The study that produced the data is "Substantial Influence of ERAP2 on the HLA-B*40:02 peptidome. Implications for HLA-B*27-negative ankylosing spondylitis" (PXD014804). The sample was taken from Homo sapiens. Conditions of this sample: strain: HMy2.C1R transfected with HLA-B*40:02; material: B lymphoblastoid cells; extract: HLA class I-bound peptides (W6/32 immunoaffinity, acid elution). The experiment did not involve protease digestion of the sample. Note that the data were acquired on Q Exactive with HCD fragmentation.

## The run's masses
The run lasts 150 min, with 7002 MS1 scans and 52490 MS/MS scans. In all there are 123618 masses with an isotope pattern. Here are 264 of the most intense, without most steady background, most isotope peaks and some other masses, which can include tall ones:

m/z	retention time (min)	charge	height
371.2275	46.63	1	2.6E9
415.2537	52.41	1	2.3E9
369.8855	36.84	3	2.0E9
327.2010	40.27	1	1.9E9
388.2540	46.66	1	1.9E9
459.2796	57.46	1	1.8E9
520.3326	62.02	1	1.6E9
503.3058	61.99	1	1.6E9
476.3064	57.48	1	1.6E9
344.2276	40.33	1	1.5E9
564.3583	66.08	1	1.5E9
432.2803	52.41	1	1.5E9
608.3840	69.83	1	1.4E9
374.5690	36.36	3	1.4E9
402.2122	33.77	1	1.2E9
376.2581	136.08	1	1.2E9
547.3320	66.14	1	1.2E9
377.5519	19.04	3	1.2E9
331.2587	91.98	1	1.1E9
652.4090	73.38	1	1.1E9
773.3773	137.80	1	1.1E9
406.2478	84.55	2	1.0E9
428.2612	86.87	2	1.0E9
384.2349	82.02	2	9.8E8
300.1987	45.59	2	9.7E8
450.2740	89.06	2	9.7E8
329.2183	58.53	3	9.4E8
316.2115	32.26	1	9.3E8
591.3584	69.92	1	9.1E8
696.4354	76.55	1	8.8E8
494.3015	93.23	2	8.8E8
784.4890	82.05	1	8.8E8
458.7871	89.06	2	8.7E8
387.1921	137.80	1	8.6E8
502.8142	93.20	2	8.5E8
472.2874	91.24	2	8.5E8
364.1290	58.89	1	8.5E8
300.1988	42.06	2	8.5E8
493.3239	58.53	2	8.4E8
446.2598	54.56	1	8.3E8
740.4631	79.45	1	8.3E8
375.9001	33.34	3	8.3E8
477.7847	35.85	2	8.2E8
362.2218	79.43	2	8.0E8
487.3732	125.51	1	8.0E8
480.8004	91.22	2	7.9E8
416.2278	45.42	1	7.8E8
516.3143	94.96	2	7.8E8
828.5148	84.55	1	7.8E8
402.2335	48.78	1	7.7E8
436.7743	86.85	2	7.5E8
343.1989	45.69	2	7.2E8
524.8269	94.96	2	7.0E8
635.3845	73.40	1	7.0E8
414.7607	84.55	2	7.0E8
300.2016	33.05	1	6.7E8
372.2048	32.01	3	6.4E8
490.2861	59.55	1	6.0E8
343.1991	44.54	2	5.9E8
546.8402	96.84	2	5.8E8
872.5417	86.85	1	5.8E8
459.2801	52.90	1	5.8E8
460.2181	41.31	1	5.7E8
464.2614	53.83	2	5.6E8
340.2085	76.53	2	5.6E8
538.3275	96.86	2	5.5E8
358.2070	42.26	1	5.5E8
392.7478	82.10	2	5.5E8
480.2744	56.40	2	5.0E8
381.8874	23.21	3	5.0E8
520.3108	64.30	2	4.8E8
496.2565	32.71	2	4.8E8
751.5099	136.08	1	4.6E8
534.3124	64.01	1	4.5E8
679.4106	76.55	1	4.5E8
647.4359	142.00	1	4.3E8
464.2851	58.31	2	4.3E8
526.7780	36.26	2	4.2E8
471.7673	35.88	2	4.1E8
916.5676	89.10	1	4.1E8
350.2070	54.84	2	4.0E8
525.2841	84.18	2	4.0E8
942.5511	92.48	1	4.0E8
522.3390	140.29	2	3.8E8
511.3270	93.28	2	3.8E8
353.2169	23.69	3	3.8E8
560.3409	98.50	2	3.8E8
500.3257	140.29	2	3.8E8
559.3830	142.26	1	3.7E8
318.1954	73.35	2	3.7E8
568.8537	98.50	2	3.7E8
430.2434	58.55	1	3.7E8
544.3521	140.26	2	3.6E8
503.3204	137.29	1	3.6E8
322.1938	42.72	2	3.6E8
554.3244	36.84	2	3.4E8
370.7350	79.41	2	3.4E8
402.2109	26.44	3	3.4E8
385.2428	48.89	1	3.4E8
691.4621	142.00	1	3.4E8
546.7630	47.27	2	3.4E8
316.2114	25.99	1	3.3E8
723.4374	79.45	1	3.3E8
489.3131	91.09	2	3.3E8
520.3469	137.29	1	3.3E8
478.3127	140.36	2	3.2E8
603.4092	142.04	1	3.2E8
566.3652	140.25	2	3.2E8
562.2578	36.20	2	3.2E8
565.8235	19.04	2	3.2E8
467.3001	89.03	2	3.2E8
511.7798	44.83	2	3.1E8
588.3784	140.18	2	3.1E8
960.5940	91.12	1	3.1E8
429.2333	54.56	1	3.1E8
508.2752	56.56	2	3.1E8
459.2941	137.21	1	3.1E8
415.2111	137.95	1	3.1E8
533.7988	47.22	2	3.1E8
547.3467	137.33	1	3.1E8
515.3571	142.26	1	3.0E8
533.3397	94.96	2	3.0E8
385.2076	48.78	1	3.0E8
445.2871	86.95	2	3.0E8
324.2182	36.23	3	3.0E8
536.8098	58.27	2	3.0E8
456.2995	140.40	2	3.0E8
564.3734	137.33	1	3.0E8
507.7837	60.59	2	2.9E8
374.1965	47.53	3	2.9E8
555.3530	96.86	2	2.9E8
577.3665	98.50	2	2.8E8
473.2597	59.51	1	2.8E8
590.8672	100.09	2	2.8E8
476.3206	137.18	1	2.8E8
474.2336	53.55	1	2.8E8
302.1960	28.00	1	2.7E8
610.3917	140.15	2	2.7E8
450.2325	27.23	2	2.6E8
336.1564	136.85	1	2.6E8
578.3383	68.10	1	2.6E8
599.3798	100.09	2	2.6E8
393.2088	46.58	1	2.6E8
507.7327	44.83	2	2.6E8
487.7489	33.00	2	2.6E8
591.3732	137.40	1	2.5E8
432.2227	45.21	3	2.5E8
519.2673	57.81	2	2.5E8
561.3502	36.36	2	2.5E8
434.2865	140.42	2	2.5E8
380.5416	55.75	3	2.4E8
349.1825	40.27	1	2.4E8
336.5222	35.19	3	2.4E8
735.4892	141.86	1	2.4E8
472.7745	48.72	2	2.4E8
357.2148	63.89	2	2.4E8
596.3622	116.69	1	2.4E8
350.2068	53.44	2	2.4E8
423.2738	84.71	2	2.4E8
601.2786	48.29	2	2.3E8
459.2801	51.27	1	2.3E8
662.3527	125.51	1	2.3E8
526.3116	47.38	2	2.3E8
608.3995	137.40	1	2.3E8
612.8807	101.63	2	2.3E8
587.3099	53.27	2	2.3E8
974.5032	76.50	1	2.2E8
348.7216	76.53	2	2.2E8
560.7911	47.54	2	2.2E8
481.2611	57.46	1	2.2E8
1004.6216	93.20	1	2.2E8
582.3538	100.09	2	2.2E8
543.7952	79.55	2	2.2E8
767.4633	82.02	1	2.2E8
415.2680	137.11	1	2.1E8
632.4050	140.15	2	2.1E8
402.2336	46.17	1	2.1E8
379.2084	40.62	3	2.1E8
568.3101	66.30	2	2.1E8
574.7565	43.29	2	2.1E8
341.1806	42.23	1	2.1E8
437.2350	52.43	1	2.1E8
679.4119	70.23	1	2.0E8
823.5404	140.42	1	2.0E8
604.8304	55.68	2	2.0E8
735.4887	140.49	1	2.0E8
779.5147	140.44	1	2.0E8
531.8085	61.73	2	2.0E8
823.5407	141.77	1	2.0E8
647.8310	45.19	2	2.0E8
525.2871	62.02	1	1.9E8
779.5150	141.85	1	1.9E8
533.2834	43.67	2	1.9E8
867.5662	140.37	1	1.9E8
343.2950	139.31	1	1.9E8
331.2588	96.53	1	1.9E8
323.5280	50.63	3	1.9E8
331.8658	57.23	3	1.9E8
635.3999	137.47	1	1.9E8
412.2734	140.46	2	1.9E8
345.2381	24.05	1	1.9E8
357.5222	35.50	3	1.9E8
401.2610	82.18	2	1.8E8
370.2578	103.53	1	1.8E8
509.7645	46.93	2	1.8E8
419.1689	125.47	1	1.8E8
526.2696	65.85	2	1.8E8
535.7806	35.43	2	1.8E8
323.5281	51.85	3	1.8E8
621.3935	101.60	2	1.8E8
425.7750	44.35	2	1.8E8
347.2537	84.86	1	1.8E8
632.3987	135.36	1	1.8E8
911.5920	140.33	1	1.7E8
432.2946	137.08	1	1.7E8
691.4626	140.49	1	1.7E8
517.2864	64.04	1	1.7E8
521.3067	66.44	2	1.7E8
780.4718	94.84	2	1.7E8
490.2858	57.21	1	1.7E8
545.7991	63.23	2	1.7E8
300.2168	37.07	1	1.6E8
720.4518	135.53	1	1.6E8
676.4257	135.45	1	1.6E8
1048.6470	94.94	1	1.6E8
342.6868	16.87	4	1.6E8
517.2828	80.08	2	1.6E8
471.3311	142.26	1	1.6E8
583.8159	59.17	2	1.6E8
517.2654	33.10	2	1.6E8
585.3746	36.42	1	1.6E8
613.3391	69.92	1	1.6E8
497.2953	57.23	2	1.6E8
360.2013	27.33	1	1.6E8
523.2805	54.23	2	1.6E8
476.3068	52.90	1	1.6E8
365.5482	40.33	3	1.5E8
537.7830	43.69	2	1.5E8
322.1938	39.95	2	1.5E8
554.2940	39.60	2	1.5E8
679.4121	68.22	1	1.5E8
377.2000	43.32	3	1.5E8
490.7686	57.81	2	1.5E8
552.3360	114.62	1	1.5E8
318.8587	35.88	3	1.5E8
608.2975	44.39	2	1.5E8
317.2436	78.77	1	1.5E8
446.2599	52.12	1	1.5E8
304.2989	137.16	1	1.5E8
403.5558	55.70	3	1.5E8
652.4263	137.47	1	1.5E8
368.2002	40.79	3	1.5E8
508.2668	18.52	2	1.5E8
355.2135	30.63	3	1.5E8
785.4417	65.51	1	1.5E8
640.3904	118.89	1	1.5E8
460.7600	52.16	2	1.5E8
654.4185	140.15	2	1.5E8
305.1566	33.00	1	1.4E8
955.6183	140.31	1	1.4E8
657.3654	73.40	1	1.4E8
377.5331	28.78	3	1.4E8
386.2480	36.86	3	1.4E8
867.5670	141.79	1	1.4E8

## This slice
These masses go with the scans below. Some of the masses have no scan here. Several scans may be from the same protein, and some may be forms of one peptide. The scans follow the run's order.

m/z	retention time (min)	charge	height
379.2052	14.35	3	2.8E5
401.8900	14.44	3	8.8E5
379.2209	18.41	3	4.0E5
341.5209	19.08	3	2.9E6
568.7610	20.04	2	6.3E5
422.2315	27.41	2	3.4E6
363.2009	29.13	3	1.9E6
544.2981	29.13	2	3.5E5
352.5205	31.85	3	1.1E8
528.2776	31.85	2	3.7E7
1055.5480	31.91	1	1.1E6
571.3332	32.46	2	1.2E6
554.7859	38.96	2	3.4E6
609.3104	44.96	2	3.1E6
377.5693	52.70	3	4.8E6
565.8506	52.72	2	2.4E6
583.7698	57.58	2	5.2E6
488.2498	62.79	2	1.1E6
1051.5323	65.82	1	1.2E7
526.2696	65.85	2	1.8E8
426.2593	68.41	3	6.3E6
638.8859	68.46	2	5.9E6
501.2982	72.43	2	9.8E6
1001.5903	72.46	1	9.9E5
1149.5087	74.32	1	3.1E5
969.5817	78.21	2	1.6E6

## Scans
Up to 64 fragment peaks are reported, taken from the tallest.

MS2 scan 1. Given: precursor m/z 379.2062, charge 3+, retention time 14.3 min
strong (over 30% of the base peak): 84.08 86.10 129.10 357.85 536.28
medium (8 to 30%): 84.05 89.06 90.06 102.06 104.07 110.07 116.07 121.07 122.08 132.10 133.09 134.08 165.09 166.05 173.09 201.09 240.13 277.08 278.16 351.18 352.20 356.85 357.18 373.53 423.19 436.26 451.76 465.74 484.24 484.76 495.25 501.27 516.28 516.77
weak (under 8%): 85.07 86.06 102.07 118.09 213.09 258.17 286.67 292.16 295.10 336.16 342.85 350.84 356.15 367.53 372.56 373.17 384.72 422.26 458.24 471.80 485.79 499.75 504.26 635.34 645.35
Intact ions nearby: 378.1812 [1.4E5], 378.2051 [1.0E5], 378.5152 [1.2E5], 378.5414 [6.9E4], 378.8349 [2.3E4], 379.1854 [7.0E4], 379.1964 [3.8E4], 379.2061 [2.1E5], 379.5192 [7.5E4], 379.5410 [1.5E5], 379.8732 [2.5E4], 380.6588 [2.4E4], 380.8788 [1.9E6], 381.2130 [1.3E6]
Ions assigned:
166.05,y1 +M(ox)
295.10,y2 +E
423.19,y3 +K
536.28,y4 +I
635.34,y5 +V
504.26,y8^2 +EDK
373.17,b3 +KED
501.27,b4 +K
277.08,y2-H2O
495.25,y8-H2O^2
240.13,b2-H2O
121.07,b2-NH3^2
356.15,b3-NH3
484.24,b4-NH3
292.16,b5-NH3^2
373.53,precursor-NH3^3
84.05,Imm-E-H2O
84.08,Imm-K-NH3
86.10,Imm-L/I
102.06,Imm-E
Leading candidate: KEDKVIKEM(ox)
Conf.: 0.99
Source protein: Centrosomal AT-AC splicing factor (CENATAC, Q86UT8)

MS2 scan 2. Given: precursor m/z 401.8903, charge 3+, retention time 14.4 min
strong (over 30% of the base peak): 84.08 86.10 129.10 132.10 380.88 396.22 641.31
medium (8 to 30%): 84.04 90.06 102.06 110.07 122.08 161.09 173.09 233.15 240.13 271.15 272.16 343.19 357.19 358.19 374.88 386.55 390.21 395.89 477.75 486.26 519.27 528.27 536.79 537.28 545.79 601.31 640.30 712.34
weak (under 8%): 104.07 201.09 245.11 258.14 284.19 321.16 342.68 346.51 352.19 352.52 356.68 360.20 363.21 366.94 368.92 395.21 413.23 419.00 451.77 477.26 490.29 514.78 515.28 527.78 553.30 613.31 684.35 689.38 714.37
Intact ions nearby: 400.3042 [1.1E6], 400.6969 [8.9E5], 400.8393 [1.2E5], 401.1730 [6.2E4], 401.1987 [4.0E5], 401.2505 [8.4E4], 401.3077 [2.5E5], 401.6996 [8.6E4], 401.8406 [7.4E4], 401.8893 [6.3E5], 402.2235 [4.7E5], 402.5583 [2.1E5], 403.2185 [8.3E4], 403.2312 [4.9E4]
Ions assigned:
132.10,y1 +I
233.15,y2 +T
490.29,y4 +KE
689.38,y6 +AQ
258.14,b2 +KE
515.28,b4 +KE
486.26,b8^2
536.79,b9^2 +T
240.13,b2-H2O
413.23,b7-NH3^2
477.26,b8-H2O^2
477.75,b8-NH3^2
527.78,b9-H2O^2
528.27,b9-NH3^2
395.89,precursor-H2O^3
396.22,precursor-NH3^3
84.04,Imm-E-H2O
84.08,Imm-K-NH3
86.10,Imm-L/I
102.06,Imm-E
537.28,b9^2 isotope
Leading candidate: KEKEAQKETI
Conf.: 0.99
Source protein: TBC1 domain family member 9B (TBC1D9B, Q66K14)

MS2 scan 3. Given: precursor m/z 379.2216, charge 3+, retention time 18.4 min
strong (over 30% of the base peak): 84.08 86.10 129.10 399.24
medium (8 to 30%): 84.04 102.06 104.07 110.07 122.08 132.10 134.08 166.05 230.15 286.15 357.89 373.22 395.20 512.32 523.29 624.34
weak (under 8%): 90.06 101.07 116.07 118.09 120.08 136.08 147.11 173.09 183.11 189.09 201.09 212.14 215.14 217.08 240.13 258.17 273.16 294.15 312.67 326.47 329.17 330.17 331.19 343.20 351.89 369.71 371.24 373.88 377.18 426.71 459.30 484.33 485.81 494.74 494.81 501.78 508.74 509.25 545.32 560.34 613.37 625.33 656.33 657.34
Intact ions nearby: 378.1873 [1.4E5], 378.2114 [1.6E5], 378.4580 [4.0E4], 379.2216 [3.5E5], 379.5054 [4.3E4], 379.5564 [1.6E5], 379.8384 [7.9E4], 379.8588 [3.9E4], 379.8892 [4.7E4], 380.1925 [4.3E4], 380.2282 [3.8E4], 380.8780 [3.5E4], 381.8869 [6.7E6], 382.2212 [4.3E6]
Ions assigned:
166.05,y1 +M(ox)
294.15,y2 +K
395.20,y3 +T
523.29,y4 +K
624.34,y5 +T
312.67,y5^2
286.15,b2 +RE
399.24,b3 +L
512.32,b4 +I
613.37,b5 +T
485.81,b8^2 +KTK
230.15,y2-CH4SO
459.30,y4-CH4SO
560.34,y5-CH4SO
484.33,a4
357.89,precursor-CH4SO^3
373.22,precursor-H2O^3
84.04,Imm-E-H2O
84.08,Imm-K-NH3
86.10,Imm-L/I
102.06,Imm-E
Leading candidate: RELITKTKM(ox)
Conf.: 0.99
Source protein: DENN domain-containing protein 4C (DENND4C, Q5VZ89)

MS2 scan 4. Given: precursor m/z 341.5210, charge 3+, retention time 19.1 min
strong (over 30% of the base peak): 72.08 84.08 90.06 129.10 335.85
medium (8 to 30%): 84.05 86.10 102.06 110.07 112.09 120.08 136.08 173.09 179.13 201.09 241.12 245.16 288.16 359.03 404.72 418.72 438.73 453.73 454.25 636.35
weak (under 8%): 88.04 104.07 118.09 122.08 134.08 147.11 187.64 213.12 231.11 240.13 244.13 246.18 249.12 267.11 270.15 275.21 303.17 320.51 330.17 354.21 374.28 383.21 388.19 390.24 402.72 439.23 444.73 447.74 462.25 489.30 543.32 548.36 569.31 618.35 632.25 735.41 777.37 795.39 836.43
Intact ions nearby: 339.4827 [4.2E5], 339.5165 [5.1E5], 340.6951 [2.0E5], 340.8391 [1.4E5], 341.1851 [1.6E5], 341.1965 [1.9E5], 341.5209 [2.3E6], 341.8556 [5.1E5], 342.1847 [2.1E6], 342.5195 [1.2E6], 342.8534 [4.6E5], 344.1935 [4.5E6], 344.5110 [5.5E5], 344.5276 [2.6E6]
Ions assigned:
118.09,y1 +V
246.18,y2 +K
374.28,y3 +K
187.64,y3^2
489.30,y4 +D
245.16,y4^2
618.35,y5 +E
383.21,y6^2 +F
447.74,y7^2 +E
777.37,b6
179.13,y3-NH3^2
438.73,y7-H2O^2
240.13,b2-H2O
241.12,b2-NH3
388.19,b3-NH3
632.25,b5-NH3
444.73,b7-NH3^2
335.85,precursor-NH3^3
72.08,Imm-V
84.05,Imm-E-H2O
84.08,Imm-K-NH3
88.04,Imm-D
102.06,Imm-E
120.08,Imm-F
Leading candidate: KEFEDKKV
Conf.: 0.99
Source protein: Sin3 histone deacetylase corepressor complex component SDS3 (SUDS3, Q9H7L9)

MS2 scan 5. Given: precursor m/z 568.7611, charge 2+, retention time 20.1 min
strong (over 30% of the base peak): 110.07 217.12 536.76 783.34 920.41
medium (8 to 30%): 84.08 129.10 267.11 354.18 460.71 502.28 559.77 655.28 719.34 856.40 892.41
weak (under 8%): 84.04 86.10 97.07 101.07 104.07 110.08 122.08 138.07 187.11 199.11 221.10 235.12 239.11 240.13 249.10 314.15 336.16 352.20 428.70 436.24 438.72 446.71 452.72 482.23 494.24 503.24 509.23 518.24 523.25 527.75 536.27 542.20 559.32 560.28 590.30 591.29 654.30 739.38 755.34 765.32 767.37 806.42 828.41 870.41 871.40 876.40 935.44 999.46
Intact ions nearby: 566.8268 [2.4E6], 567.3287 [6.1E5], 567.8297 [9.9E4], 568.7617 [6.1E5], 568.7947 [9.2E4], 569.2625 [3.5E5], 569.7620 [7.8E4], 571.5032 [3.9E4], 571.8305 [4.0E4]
Ions assigned:
217.12,y2 +PT
354.18,y3 +H
482.23,y4 +Q
870.41,y7 +M(ox)QI
999.46,y8 +E
267.11,b2 +HE
542.20,b4 +M(ox)Q
655.28,b5 +I
783.34,b6 +Q
920.41,b7 +H
460.71,b7^2
509.23,b8^2 +P
199.11,y2-H2O
336.16,y3-H2O
806.42,y7-CH4SO
249.10,b2-H2O
591.29,b5-CH4SO
719.34,b6-CH4SO
856.40,b7-CH4SO
239.11,a2
892.41,a7
536.76,precursor-CH4SO^2
235.12,internal HP
84.04,Imm-E-H2O
86.10,Imm-L/I
101.07,Imm-Q
110.07,Imm-H
Leading candidate: HEM(ox)QIQHPT
Conf.: 0.99
Source protein: T-complex protein 1 subunit zeta (CCT6A, P40227)

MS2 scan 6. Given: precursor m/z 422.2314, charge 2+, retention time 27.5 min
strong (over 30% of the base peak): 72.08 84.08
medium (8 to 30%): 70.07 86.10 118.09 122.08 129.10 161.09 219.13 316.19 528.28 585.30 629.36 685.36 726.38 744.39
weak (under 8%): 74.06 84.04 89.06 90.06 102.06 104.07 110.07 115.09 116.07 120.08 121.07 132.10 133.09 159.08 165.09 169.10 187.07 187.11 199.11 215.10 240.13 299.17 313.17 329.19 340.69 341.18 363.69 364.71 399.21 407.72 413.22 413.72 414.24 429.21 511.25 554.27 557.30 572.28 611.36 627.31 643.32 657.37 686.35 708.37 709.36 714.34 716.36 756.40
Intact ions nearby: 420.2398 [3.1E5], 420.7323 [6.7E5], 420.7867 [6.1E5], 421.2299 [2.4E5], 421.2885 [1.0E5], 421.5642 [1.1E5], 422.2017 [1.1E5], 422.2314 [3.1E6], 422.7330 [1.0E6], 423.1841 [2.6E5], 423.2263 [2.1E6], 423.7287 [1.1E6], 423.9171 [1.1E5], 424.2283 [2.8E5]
Ions assigned:
118.09,y1 +V
219.13,y2 +T
316.19,y3 +P
629.36,y6 +KNA
744.39,y7 +D
215.10,b2 +VD
528.28,b5 +KNA
313.17,b6^2 +P
726.38,b7 +T
363.69,b7^2
511.25,b5-NH3
708.37,b7-H2O
709.36,b7-NH3
187.11,a2
413.72,precursor-NH3^2
169.10,internal AP
199.11,internal PT
429.21,internal DKNA
70.07,Imm-P
72.08,Imm-V
74.06,Imm-T
84.08,Imm-K-NH3
Leading candidate: VDKNAPTV
Conf.: 0.98
Source protein: Coronin-1A (CORO1A, P31146)

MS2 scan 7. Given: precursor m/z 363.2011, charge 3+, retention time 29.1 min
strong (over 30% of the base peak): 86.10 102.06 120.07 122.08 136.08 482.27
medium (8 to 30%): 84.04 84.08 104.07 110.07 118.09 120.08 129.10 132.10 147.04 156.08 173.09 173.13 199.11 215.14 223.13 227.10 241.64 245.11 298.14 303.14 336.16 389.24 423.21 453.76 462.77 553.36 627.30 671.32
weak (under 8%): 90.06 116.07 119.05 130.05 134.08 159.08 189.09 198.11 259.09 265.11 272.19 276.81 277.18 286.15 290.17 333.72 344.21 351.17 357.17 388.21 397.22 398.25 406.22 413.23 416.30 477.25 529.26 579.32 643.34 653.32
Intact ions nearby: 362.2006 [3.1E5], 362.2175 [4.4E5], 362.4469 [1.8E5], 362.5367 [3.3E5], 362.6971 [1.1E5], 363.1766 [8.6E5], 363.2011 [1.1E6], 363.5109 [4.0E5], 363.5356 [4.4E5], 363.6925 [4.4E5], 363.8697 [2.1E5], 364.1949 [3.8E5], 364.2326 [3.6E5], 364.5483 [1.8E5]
Ions assigned:
132.10,y1 +L
416.30,y3 +RK
553.36,y4 +H
277.18,y4^2
333.72,y5^2 +I
398.25,y6^2 +E
462.77,y7^2 +E
389.24,y6-H2O^2
453.76,y7-H2O^2
84.04,Imm-E-H2O
84.08,Imm-K-NH3
86.10,Imm-L/I
102.06,Imm-E
110.07,Imm-H
136.08,Imm-Y
Leading candidate: YEEIHRKL
Conf.: 0.99
Source protein: COP9 signalosome complex subunit 1 (GPS1, Q13098)

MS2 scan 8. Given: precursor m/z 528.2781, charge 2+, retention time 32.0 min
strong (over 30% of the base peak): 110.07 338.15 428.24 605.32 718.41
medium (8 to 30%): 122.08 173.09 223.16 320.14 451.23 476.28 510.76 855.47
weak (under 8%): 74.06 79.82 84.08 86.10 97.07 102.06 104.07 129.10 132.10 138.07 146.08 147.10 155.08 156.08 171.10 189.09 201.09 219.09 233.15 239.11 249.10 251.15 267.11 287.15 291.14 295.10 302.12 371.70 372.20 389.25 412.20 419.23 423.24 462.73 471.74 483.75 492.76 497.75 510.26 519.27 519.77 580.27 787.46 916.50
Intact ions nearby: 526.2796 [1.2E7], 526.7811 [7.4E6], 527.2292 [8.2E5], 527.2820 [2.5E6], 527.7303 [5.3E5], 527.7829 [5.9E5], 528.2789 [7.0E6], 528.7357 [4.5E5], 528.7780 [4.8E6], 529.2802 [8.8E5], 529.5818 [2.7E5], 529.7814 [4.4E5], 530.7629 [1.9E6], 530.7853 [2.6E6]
Ions assigned:
132.10,y1 +L
233.15,y2 +T
389.25,y3 +R
476.28,y4 +S
605.32,y5 +E
718.41,y6 +I
855.47,y7 +H
428.24,y7^2
492.76,y8^2 +E
201.09,b2 +AE
338.15,b3 +H
451.23,b4 +I
580.27,b5 +E
412.20,b7^2 +SR
462.73,b8^2 +T
419.23,y7-H2O^2
483.75,y8-H2O^2
320.14,b3-H2O
173.09,a2
423.24,a4
519.27,precursor-H2O^2
519.77,precursor-NH3^2
223.16,internal HI-CO
239.11,internal EH-CO
249.10,internal EH-H2O
251.15,internal HI
267.11,internal EH
74.06,Imm-T
86.10,Imm-L/I
102.06,Imm-E
110.07,Imm-H
Leading candidate: AEHIESRTL
Conf.: 0.99
Source protein: Perilipin-2 (PLIN2, Q99541)

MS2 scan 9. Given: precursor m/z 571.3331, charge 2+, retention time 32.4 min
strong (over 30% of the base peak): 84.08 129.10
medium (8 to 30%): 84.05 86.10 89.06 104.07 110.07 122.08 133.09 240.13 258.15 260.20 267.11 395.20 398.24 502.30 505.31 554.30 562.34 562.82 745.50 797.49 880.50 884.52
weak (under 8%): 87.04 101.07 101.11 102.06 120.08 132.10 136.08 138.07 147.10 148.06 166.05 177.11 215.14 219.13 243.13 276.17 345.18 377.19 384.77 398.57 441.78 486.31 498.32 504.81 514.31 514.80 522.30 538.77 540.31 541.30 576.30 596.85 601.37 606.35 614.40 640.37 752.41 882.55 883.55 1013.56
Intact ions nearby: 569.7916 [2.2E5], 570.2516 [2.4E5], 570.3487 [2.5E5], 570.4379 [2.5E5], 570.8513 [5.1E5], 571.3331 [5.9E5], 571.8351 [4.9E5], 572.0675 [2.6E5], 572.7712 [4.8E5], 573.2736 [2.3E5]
Ions assigned:
132.10,y1 +L
502.30,y5
601.37,y6 +V
797.49,y8 +PV
884.52,y9 +S
1013.56,y10 +E
258.15,b2 +KE
345.18,b3 +S
541.30,b5 +PV
640.37,b6 +V
240.13,b2-H2O
101.11,a1
562.82,precursor-NH3^2
84.05,Imm-E-H2O
84.08,Imm-K-NH3
86.10,Imm-L/I
102.06,Imm-E
Leading candidate: KESPVVKGNAL
Conf.: 0.99
Source protein: Focadhesin (FOCAD, Q5VW36)

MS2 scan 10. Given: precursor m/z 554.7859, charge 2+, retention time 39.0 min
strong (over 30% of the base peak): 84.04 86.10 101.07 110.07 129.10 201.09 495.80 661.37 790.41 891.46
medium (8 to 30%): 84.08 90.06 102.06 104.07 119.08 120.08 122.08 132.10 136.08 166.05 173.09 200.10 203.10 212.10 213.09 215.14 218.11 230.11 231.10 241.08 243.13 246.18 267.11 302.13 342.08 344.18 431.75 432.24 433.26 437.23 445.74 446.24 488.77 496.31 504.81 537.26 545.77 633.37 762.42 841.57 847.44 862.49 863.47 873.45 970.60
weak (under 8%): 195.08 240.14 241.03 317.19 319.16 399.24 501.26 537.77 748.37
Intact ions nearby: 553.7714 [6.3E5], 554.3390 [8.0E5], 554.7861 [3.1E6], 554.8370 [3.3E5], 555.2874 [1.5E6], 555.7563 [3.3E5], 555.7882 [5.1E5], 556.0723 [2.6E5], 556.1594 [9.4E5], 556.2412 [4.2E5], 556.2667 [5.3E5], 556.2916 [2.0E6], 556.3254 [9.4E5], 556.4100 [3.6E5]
Ions assigned:
90.06,y1 +A
218.11,y2 +Q
319.16,y3 +T
243.13,b2 +LE
399.24,b3 +R
661.37,b5 +YV
790.41,b6 +E
891.46,b7 +T
446.24,b7^2
200.10,y2-H2O
201.09,y2-NH3
302.13,y3-NH3
873.45,b7-H2O
437.23,b7-H2O^2
501.26,b8-H2O^2
215.14,a2
633.37,a5
762.42,a6
863.47,a7
84.04,Imm-E-H2O
86.10,Imm-L/I
101.07,Imm-Q
102.06,Imm-E
136.08,Imm-Y
Leading candidate: LERYVETQA
Conf.: 0.99
Source protein: Eukaryotic translation initiation factor 3 subunit K (EIF3K, Q9UBQ5)

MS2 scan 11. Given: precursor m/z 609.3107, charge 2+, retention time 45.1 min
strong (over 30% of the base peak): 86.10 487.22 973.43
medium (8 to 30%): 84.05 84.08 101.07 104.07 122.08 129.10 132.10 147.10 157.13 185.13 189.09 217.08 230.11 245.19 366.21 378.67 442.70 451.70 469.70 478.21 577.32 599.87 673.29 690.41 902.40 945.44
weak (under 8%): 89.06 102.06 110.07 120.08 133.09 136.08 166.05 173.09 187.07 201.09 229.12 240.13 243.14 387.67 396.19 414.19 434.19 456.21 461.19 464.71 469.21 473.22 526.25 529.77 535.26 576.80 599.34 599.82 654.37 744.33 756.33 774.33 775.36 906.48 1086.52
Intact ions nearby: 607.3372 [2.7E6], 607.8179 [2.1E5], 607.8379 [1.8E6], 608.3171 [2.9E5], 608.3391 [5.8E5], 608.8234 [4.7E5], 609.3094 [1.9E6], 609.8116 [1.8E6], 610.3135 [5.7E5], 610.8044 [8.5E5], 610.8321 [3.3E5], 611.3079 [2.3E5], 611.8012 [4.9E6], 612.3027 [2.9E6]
Ions assigned:
132.10,y1 +L
245.19,y2 +I
187.07,b2 +GE
673.29,b6
774.33,b7 +T
387.67,b7^2
902.40,b8 +Q
451.70,b8^2
973.43,b9 +A
487.22,b9^2
1086.52,b10 +I
756.33,b7-H2O
378.67,b7-H2O^2
442.70,b8-H2O^2
478.21,b9-H2O^2
945.44,a9
157.13,internal AI-CO
185.13,internal AI
230.11,internal QT
84.05,Imm-E-H2O
86.10,Imm-L/I
101.07,Imm-Q
102.06,Imm-E
Leading candidate: GERDSQTQAIL
Conf.: 0.99
Source protein: COP9 signalosome complex subunit 1 (GPS1, Q13098)

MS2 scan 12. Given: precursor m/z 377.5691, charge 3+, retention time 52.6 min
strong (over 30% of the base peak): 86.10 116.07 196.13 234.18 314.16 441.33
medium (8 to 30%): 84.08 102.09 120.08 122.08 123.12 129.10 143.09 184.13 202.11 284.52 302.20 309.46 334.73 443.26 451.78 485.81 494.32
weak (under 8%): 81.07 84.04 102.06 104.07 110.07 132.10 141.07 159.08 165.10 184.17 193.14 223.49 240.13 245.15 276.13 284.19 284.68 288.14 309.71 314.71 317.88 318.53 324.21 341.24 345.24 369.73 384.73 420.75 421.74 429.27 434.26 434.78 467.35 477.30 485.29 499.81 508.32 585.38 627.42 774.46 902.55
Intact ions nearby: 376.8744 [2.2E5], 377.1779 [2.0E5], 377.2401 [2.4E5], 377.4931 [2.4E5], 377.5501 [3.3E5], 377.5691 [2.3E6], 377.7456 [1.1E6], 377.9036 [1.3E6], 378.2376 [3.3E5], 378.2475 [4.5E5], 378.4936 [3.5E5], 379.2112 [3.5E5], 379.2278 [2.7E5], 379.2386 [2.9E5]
Ions assigned:
116.07,y1 +P
627.42,b5
902.55,b7 +FQ
451.78,b7^2
508.32,b8^2 +I
240.13,b2-H2O
443.26,b7-NH3^2
84.04,Imm-E-H2O
84.08,Imm-K-NH3
86.10,Imm-L/I
102.06,Imm-E
120.08,Imm-F
Leading candidate: KEKKIFQIP
Conf.: 0.70
Not ruled out: KGKSLLGAFIP 0.20
More than one sequence is compatible with the scan.
Source protein: Interferon regulatory factor 2 (IRF2, P14316), if the peptide is right

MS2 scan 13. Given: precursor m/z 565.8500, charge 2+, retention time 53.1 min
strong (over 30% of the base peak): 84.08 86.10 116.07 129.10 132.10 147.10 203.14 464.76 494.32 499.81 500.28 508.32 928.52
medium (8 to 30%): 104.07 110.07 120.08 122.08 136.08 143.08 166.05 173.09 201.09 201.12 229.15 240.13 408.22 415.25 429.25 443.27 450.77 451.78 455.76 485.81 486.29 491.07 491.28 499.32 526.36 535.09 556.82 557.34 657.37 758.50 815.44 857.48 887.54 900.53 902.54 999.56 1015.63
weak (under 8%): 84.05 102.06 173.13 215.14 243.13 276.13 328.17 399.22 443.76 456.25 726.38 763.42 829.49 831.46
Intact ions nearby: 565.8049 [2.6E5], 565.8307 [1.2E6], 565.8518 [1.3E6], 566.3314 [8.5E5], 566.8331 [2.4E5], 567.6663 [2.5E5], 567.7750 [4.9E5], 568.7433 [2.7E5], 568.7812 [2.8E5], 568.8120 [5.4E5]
Ions assigned:
116.07,y1 +P
229.15,y2 +I
902.54,b7
451.78,b7^2
1015.63,b8 +I
508.32,b8^2
240.13,b2-H2O
443.27,b7-NH3^2
499.32,b8-H2O^2
499.81,b8-NH3^2
557.34,precursor-NH3^2
84.05,Imm-E-H2O
84.08,Imm-K-NH3
86.10,Imm-L/I
102.06,Imm-E
120.08,Imm-F
Leading candidate: KEKKIFQIP
Conf.: 0.70
Source protein: Interferon regulatory factor 2 (IRF2, P14316), if the peptide is right

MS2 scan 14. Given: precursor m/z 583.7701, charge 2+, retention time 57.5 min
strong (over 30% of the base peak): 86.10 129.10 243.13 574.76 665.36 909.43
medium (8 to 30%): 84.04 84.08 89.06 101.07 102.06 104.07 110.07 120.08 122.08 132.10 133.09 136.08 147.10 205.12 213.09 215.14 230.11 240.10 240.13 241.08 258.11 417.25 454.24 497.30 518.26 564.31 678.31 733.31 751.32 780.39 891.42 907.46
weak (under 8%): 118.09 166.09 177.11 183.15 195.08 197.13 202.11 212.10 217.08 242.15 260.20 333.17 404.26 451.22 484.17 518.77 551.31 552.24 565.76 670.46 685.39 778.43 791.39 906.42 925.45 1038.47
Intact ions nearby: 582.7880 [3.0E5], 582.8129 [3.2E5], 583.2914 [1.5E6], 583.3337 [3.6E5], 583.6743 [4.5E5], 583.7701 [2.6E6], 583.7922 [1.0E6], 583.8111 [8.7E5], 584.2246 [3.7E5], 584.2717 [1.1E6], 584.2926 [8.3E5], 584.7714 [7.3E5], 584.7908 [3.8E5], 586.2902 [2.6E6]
Ions assigned:
132.10,y1 +L
417.25,y3 +RE
564.31,y4 +F
665.36,y5 +T
780.39,y6 +D
909.43,y7 +E
1038.47,y8 +E
258.11,b2 +QE
243.13,y2-H2O
891.42,y7-H2O
240.10,b2-H2O
241.08,b2-NH3
484.17,b4-H2O
101.07,a1
230.11,a2
574.76,precursor-H2O^2
217.08,internal DT
84.04,Imm-E-H2O
86.10,Imm-L/I
102.06,Imm-E
120.08,Imm-F
Leading candidate: QEEDTFREL
Conf.: 0.99
Source protein: ATPase family AAA domain-containing protein 2 (ATAD2, Q6PL18)

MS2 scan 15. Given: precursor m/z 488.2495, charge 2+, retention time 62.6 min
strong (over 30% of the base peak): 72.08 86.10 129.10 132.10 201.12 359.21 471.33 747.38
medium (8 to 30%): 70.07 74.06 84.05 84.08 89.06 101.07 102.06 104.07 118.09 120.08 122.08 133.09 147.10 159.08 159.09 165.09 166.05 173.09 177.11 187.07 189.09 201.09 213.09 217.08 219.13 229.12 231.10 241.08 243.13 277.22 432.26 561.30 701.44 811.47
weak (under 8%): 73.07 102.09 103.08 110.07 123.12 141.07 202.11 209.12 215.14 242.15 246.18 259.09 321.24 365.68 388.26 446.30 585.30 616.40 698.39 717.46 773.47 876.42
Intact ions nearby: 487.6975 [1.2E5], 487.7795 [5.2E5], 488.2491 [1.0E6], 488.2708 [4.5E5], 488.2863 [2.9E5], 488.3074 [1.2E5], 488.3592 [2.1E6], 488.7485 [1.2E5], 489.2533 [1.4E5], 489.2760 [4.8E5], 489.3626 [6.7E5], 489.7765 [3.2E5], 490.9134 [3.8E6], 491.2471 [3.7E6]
Ions assigned:
132.10,y1 +L
219.13,y2 +S
432.26,y4 +GR
561.30,y5 +E
747.38,y6 +W
876.42,y7 +E
229.12,b2 +VE
365.68,y6-NH3^2
201.12,a2
72.08,Imm-V
84.05,Imm-E-H2O
86.10,Imm-L/I
102.06,Imm-E
159.09,Imm-W
Leading candidate: VEWEGRSL
Conf.: 0.99
Source protein: Elongator complex protein 5 (ELP5, Q8TE02)

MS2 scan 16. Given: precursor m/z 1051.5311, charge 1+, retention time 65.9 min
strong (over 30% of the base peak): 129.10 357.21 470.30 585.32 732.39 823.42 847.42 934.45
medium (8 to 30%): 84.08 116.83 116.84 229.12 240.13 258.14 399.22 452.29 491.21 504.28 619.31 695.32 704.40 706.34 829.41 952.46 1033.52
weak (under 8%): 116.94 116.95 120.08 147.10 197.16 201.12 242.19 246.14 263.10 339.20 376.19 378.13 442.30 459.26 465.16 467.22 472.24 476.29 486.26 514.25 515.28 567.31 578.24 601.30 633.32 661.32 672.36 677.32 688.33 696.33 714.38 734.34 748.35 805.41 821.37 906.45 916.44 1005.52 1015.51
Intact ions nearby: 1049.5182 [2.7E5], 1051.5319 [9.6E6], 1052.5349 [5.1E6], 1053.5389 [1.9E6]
Ions assigned:
467.22,y4
695.32,y6 +ID
823.42,y7 +K
952.46,y8 +E
229.12,b2 +VE
357.21,b3 +K
470.30,b4 +I
585.32,b5 +D
732.39,b6 +F
847.42,b7 +D
934.45,b8 +S
677.32,y6-H2O
805.41,y7-H2O
452.29,b4-H2O
567.31,b5-H2O
714.38,b6-H2O
829.41,b7-H2O
916.44,b8-H2O
201.12,a2
442.30,a4
704.40,a6
906.45,a8
1033.52,precursor-H2O
240.13,internal EK-H2O
242.19,internal KI
258.14,internal EK
263.10,internal DF
376.19,internal IDF
378.13,internal DFD
465.16,internal DFDS
486.26,internal EKID
491.21,internal IDFD
504.28,internal KIDF
84.08,Imm-K-NH3
120.08,Imm-F
Leading candidate: VEKIDFDSV
Conf.: 0.99
Source protein: Eukaryotic translation initiation factor 3 subunit K (EIF3K, Q9UBQ5)

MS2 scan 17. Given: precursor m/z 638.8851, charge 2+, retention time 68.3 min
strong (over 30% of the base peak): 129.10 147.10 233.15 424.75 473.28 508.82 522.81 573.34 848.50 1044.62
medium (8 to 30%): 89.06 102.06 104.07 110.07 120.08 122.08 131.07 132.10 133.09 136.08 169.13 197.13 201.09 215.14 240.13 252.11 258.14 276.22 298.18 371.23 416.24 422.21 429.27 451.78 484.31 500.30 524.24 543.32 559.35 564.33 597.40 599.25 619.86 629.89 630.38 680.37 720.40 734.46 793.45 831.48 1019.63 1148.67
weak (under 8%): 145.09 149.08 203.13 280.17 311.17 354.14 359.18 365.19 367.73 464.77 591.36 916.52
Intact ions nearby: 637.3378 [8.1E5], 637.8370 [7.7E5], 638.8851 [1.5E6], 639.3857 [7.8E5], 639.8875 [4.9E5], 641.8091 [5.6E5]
Ions assigned:
132.10,y1 +L
233.15,y2 +T
429.27,y4 +PV
543.32,y5 +N
680.37,y6 +H
793.45,y7 +L
1019.63,y9 +LI
1148.67,y10 +E
258.14,b2 +KE
371.23,b3 +L
484.31,b4 +I
597.40,b5 +L
734.46,b6 +H
367.73,b6^2
848.50,b7 +N
424.75,b7^2
473.28,b8^2 +P
1044.62,b9 +V
522.81,b9^2
573.34,b10^2 +T
215.14,y2-H2O
240.13,b2-H2O
831.48,b7-NH3
416.24,b7-NH3^2
464.77,b8-NH3^2
564.33,b10-H2O^2
629.89,precursor-H2O^2
169.13,internal PV-CO
197.13,internal PV
252.11,internal HN
280.17,internal PVT-H2O
298.18,internal PVT
311.17,internal NPV
365.19,internal LHN
102.06,Imm-E
110.07,Imm-H
630.38,precursor-H2O^2 isotope
Leading candidate: KELILHNPVTL
Conf.: 0.99
Source protein: Probable ATP-dependent RNA helicase DDX56 (DDX56, Q9NY93)

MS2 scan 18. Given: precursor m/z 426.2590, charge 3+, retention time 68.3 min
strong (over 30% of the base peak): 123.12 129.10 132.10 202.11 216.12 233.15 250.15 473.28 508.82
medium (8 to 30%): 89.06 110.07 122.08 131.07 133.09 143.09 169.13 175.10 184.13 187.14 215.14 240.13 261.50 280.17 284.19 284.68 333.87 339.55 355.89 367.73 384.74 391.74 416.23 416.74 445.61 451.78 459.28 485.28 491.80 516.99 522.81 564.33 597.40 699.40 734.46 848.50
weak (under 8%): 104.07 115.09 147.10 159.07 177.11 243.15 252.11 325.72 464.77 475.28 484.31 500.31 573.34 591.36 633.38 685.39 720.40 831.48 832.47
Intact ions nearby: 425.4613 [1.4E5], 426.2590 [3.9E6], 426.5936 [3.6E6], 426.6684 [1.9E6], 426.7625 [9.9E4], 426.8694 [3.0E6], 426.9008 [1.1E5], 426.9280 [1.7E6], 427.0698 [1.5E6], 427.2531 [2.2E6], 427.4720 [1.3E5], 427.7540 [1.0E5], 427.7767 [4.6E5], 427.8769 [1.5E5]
The same neutral mass as scan 17, in a different charge state and at about the same time. Recurring here: scan 17's b6, b6^2, b7, b8^2, b9^2, b10^2, y1 and y2.
Ions assigned:
132.10,y1 +L
233.15,y2 +T
484.31,b4
597.40,b5 +L
734.46,b6 +H
367.73,b6^2
848.50,b7 +N
473.28,b8^2 +P
522.81,b9^2 +V
573.34,b10^2 +T
215.14,y2-H2O
240.13,b2-H2O
177.11,b3-H2O^2
831.48,b7-NH3
464.77,b8-NH3^2
564.33,b10-H2O^2
110.07,Imm-H
Leading candidate: KELILHNPVTL
Conf.: 0.99
Source protein: Probable ATP-dependent RNA helicase DDX56 (DDX56, Q9NY93)

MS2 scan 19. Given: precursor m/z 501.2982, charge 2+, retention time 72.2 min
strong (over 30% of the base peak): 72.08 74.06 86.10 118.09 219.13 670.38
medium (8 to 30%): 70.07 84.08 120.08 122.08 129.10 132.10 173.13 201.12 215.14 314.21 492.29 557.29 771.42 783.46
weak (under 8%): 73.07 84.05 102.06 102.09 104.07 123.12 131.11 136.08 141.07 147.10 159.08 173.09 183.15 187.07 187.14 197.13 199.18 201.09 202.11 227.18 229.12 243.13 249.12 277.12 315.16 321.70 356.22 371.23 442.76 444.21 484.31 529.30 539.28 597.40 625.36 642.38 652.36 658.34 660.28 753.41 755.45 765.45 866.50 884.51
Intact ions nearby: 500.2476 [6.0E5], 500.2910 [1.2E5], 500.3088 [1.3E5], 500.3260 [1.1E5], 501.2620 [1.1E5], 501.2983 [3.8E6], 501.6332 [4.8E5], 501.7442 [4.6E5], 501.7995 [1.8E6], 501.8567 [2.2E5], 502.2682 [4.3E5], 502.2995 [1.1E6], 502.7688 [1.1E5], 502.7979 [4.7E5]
Ions assigned:
118.09,y1 +V
219.13,y2 +T
187.07,b2 +GE
315.16,b3 +K
444.21,b4 +E
557.29,b5 +L
670.38,b6 +I
783.46,b7 +L
884.51,b8 +T
442.76,b8^2
201.12,y2-H2O
314.21,y3-H2O
539.28,b5-H2O
652.36,b6-H2O
765.45,b7-H2O
866.50,b8-H2O
159.08,a2
529.30,a5
642.38,a6
492.29,precursor-H2O^2
187.14,internal LT-CO
197.13,internal LT-H2O
199.18,internal LI-CO
215.14,internal LT
227.18,internal LI
243.13,internal EL
356.22,internal ELI
371.23,internal KEL
484.31,internal KELI
72.08,Imm-V
74.06,Imm-T
84.05,Imm-E-H2O
84.08,Imm-K-NH3
86.10,Imm-L/I
102.06,Imm-E
Leading candidate: GEKELILTV
Conf.: 0.99
Source protein: Sorting nexin-27 (SNX27, Q96L92)

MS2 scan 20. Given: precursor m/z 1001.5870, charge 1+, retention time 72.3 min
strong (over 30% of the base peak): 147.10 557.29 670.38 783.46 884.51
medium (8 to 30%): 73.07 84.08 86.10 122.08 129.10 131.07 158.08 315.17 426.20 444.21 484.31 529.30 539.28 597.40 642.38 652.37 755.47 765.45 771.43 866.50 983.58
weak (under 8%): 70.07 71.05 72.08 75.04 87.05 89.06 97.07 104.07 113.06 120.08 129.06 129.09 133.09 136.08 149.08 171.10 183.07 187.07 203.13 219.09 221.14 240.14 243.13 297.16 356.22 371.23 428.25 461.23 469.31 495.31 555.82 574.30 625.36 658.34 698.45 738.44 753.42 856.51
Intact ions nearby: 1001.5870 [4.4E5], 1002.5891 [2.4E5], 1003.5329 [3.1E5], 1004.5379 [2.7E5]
The same neutral mass as scan 19, in a different charge state and at about the same time. Shared peaks include that scan's b2, b3, b4, b5, b6, b7 and b8.
Ions assigned:
187.07,b2 +GE
315.17,b3 +K
444.21,b4 +E
557.29,b5 +L
670.38,b6 +I
783.46,b7 +L
884.51,b8 +T
426.20,b4-H2O
539.28,b5-H2O
652.37,b6-H2O
765.45,b7-H2O
866.50,b8-H2O
529.30,a5
642.38,a6
755.47,a7
856.51,a8
983.58,precursor-H2O
243.13,internal EL
356.22,internal ELI
371.23,internal KEL
469.31,internal ELIL
484.31,internal KELI
72.08,Imm-V
84.08,Imm-K-NH3
86.10,Imm-L/I
Leading candidate: GEKELILTV
Conf.: 0.99
Source protein: Sorting nexin-27 (SNX27, Q96L92)

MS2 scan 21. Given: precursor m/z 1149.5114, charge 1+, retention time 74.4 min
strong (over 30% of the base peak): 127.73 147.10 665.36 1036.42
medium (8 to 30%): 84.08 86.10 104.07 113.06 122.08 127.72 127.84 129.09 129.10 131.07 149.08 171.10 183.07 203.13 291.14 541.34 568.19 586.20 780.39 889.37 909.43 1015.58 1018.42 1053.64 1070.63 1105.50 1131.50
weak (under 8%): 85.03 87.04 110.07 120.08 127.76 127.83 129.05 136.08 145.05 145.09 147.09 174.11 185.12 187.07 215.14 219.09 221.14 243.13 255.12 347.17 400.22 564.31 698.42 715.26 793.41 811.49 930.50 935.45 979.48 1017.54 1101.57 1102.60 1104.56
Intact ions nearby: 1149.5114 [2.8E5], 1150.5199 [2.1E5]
Relative to scan 14, the neutral mass is about 17.02 Da lighter. Recurring here: scan 14's y4, y5, y6 and y7.
Ions assigned:
564.31,y4
665.36,y5 +T
780.39,y6 +D
909.43,y7 +E
586.20,b5
889.37,b7 +FR
1018.42,b8 +E
243.13,y2-H2O
568.19,b5-H2O
715.26,b6-H2O
1131.50,precursor-H2O
86.10,Imm-L/I
120.08,Imm-F
Leading candidate: (pyro)-QEEDTFREL
Conf.: 0.99
Source protein: ATPase family AAA domain-containing protein 2 (ATAD2, Q6PL18)

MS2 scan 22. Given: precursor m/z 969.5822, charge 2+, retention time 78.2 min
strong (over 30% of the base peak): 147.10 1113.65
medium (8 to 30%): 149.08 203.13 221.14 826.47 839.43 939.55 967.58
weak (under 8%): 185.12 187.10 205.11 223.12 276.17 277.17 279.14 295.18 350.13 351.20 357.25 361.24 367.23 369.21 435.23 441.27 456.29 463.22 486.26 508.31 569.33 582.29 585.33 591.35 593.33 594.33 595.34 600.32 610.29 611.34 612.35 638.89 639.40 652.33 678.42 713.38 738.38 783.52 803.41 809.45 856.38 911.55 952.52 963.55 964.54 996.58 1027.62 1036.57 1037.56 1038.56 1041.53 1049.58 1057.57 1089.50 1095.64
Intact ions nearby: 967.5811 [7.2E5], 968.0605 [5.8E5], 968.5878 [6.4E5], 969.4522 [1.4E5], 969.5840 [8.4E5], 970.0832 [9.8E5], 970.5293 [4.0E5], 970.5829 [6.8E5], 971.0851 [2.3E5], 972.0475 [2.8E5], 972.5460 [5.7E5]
Ions assigned: nothing assigned
Leading candidate: unknown

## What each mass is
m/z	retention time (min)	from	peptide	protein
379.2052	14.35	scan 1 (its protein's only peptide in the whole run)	KEDKVIKEM(ox)	CENATAC (rests on one peptide)
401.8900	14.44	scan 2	KEKEAQKETI	TBC1D9B
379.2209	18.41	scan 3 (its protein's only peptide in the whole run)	RELITKTKM(ox)	DENND4C (rests on one peptide)
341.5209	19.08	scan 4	KEFEDKKV	SUDS3
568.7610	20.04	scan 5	HEM(ox)QIQHPT	CCT6A
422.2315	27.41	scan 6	VDKNAPTV	CORO1A
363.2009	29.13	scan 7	YEEIHRKL	GPS1
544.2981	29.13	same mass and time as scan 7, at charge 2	YEEIHRKL	GPS1
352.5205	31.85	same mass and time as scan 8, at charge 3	AEHIESRTL	PLIN2
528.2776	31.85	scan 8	AEHIESRTL	PLIN2
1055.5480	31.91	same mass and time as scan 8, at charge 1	AEHIESRTL	PLIN2
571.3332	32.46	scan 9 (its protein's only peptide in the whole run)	KESPVVKGNAL	FOCAD (rests on one peptide)
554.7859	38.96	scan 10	LERYVETQA	EIF3K
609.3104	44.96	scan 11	GERDSQTQAIL	GPS1
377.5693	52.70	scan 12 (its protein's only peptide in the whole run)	KEKKIFQIP (uncertain)	IRF2, if the peptide is right (rests on one peptide)
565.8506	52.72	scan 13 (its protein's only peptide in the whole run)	KEKKIFQIP (uncertain)	IRF2, if the peptide is right (rests on one peptide)
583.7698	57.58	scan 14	QEEDTFREL	ATAD2
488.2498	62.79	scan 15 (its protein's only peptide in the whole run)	VEWEGRSL	ELP5 (rests on one peptide)
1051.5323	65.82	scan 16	VEKIDFDSV	EIF3K
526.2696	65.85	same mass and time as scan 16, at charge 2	VEKIDFDSV	EIF3K
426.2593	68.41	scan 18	KELILHNPVTL	DDX56
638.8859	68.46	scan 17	KELILHNPVTL	DDX56
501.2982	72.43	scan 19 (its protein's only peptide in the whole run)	GEKELILTV	SNX27 (rests on one peptide)
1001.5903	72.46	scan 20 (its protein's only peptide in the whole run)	GEKELILTV	SNX27 (rests on one peptide)
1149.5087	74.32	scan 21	(pyro)-QEEDTFREL	ATAD2
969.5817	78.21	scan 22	unknown	-

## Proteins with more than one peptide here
- Scans 7 and 11: 2 peptides of COP9 signalosome complex subunit 1 (GPS1, Q13098). These scans cover residues 91-98 and 236-246 of its 491 residues.
- Scans 10 and 16: 2 peptides of Eukaryotic translation initiation factor 3 subunit K (EIF3K, Q9UBQ5). These scans cover residues 29-37 and 202-210 of its 218 residues.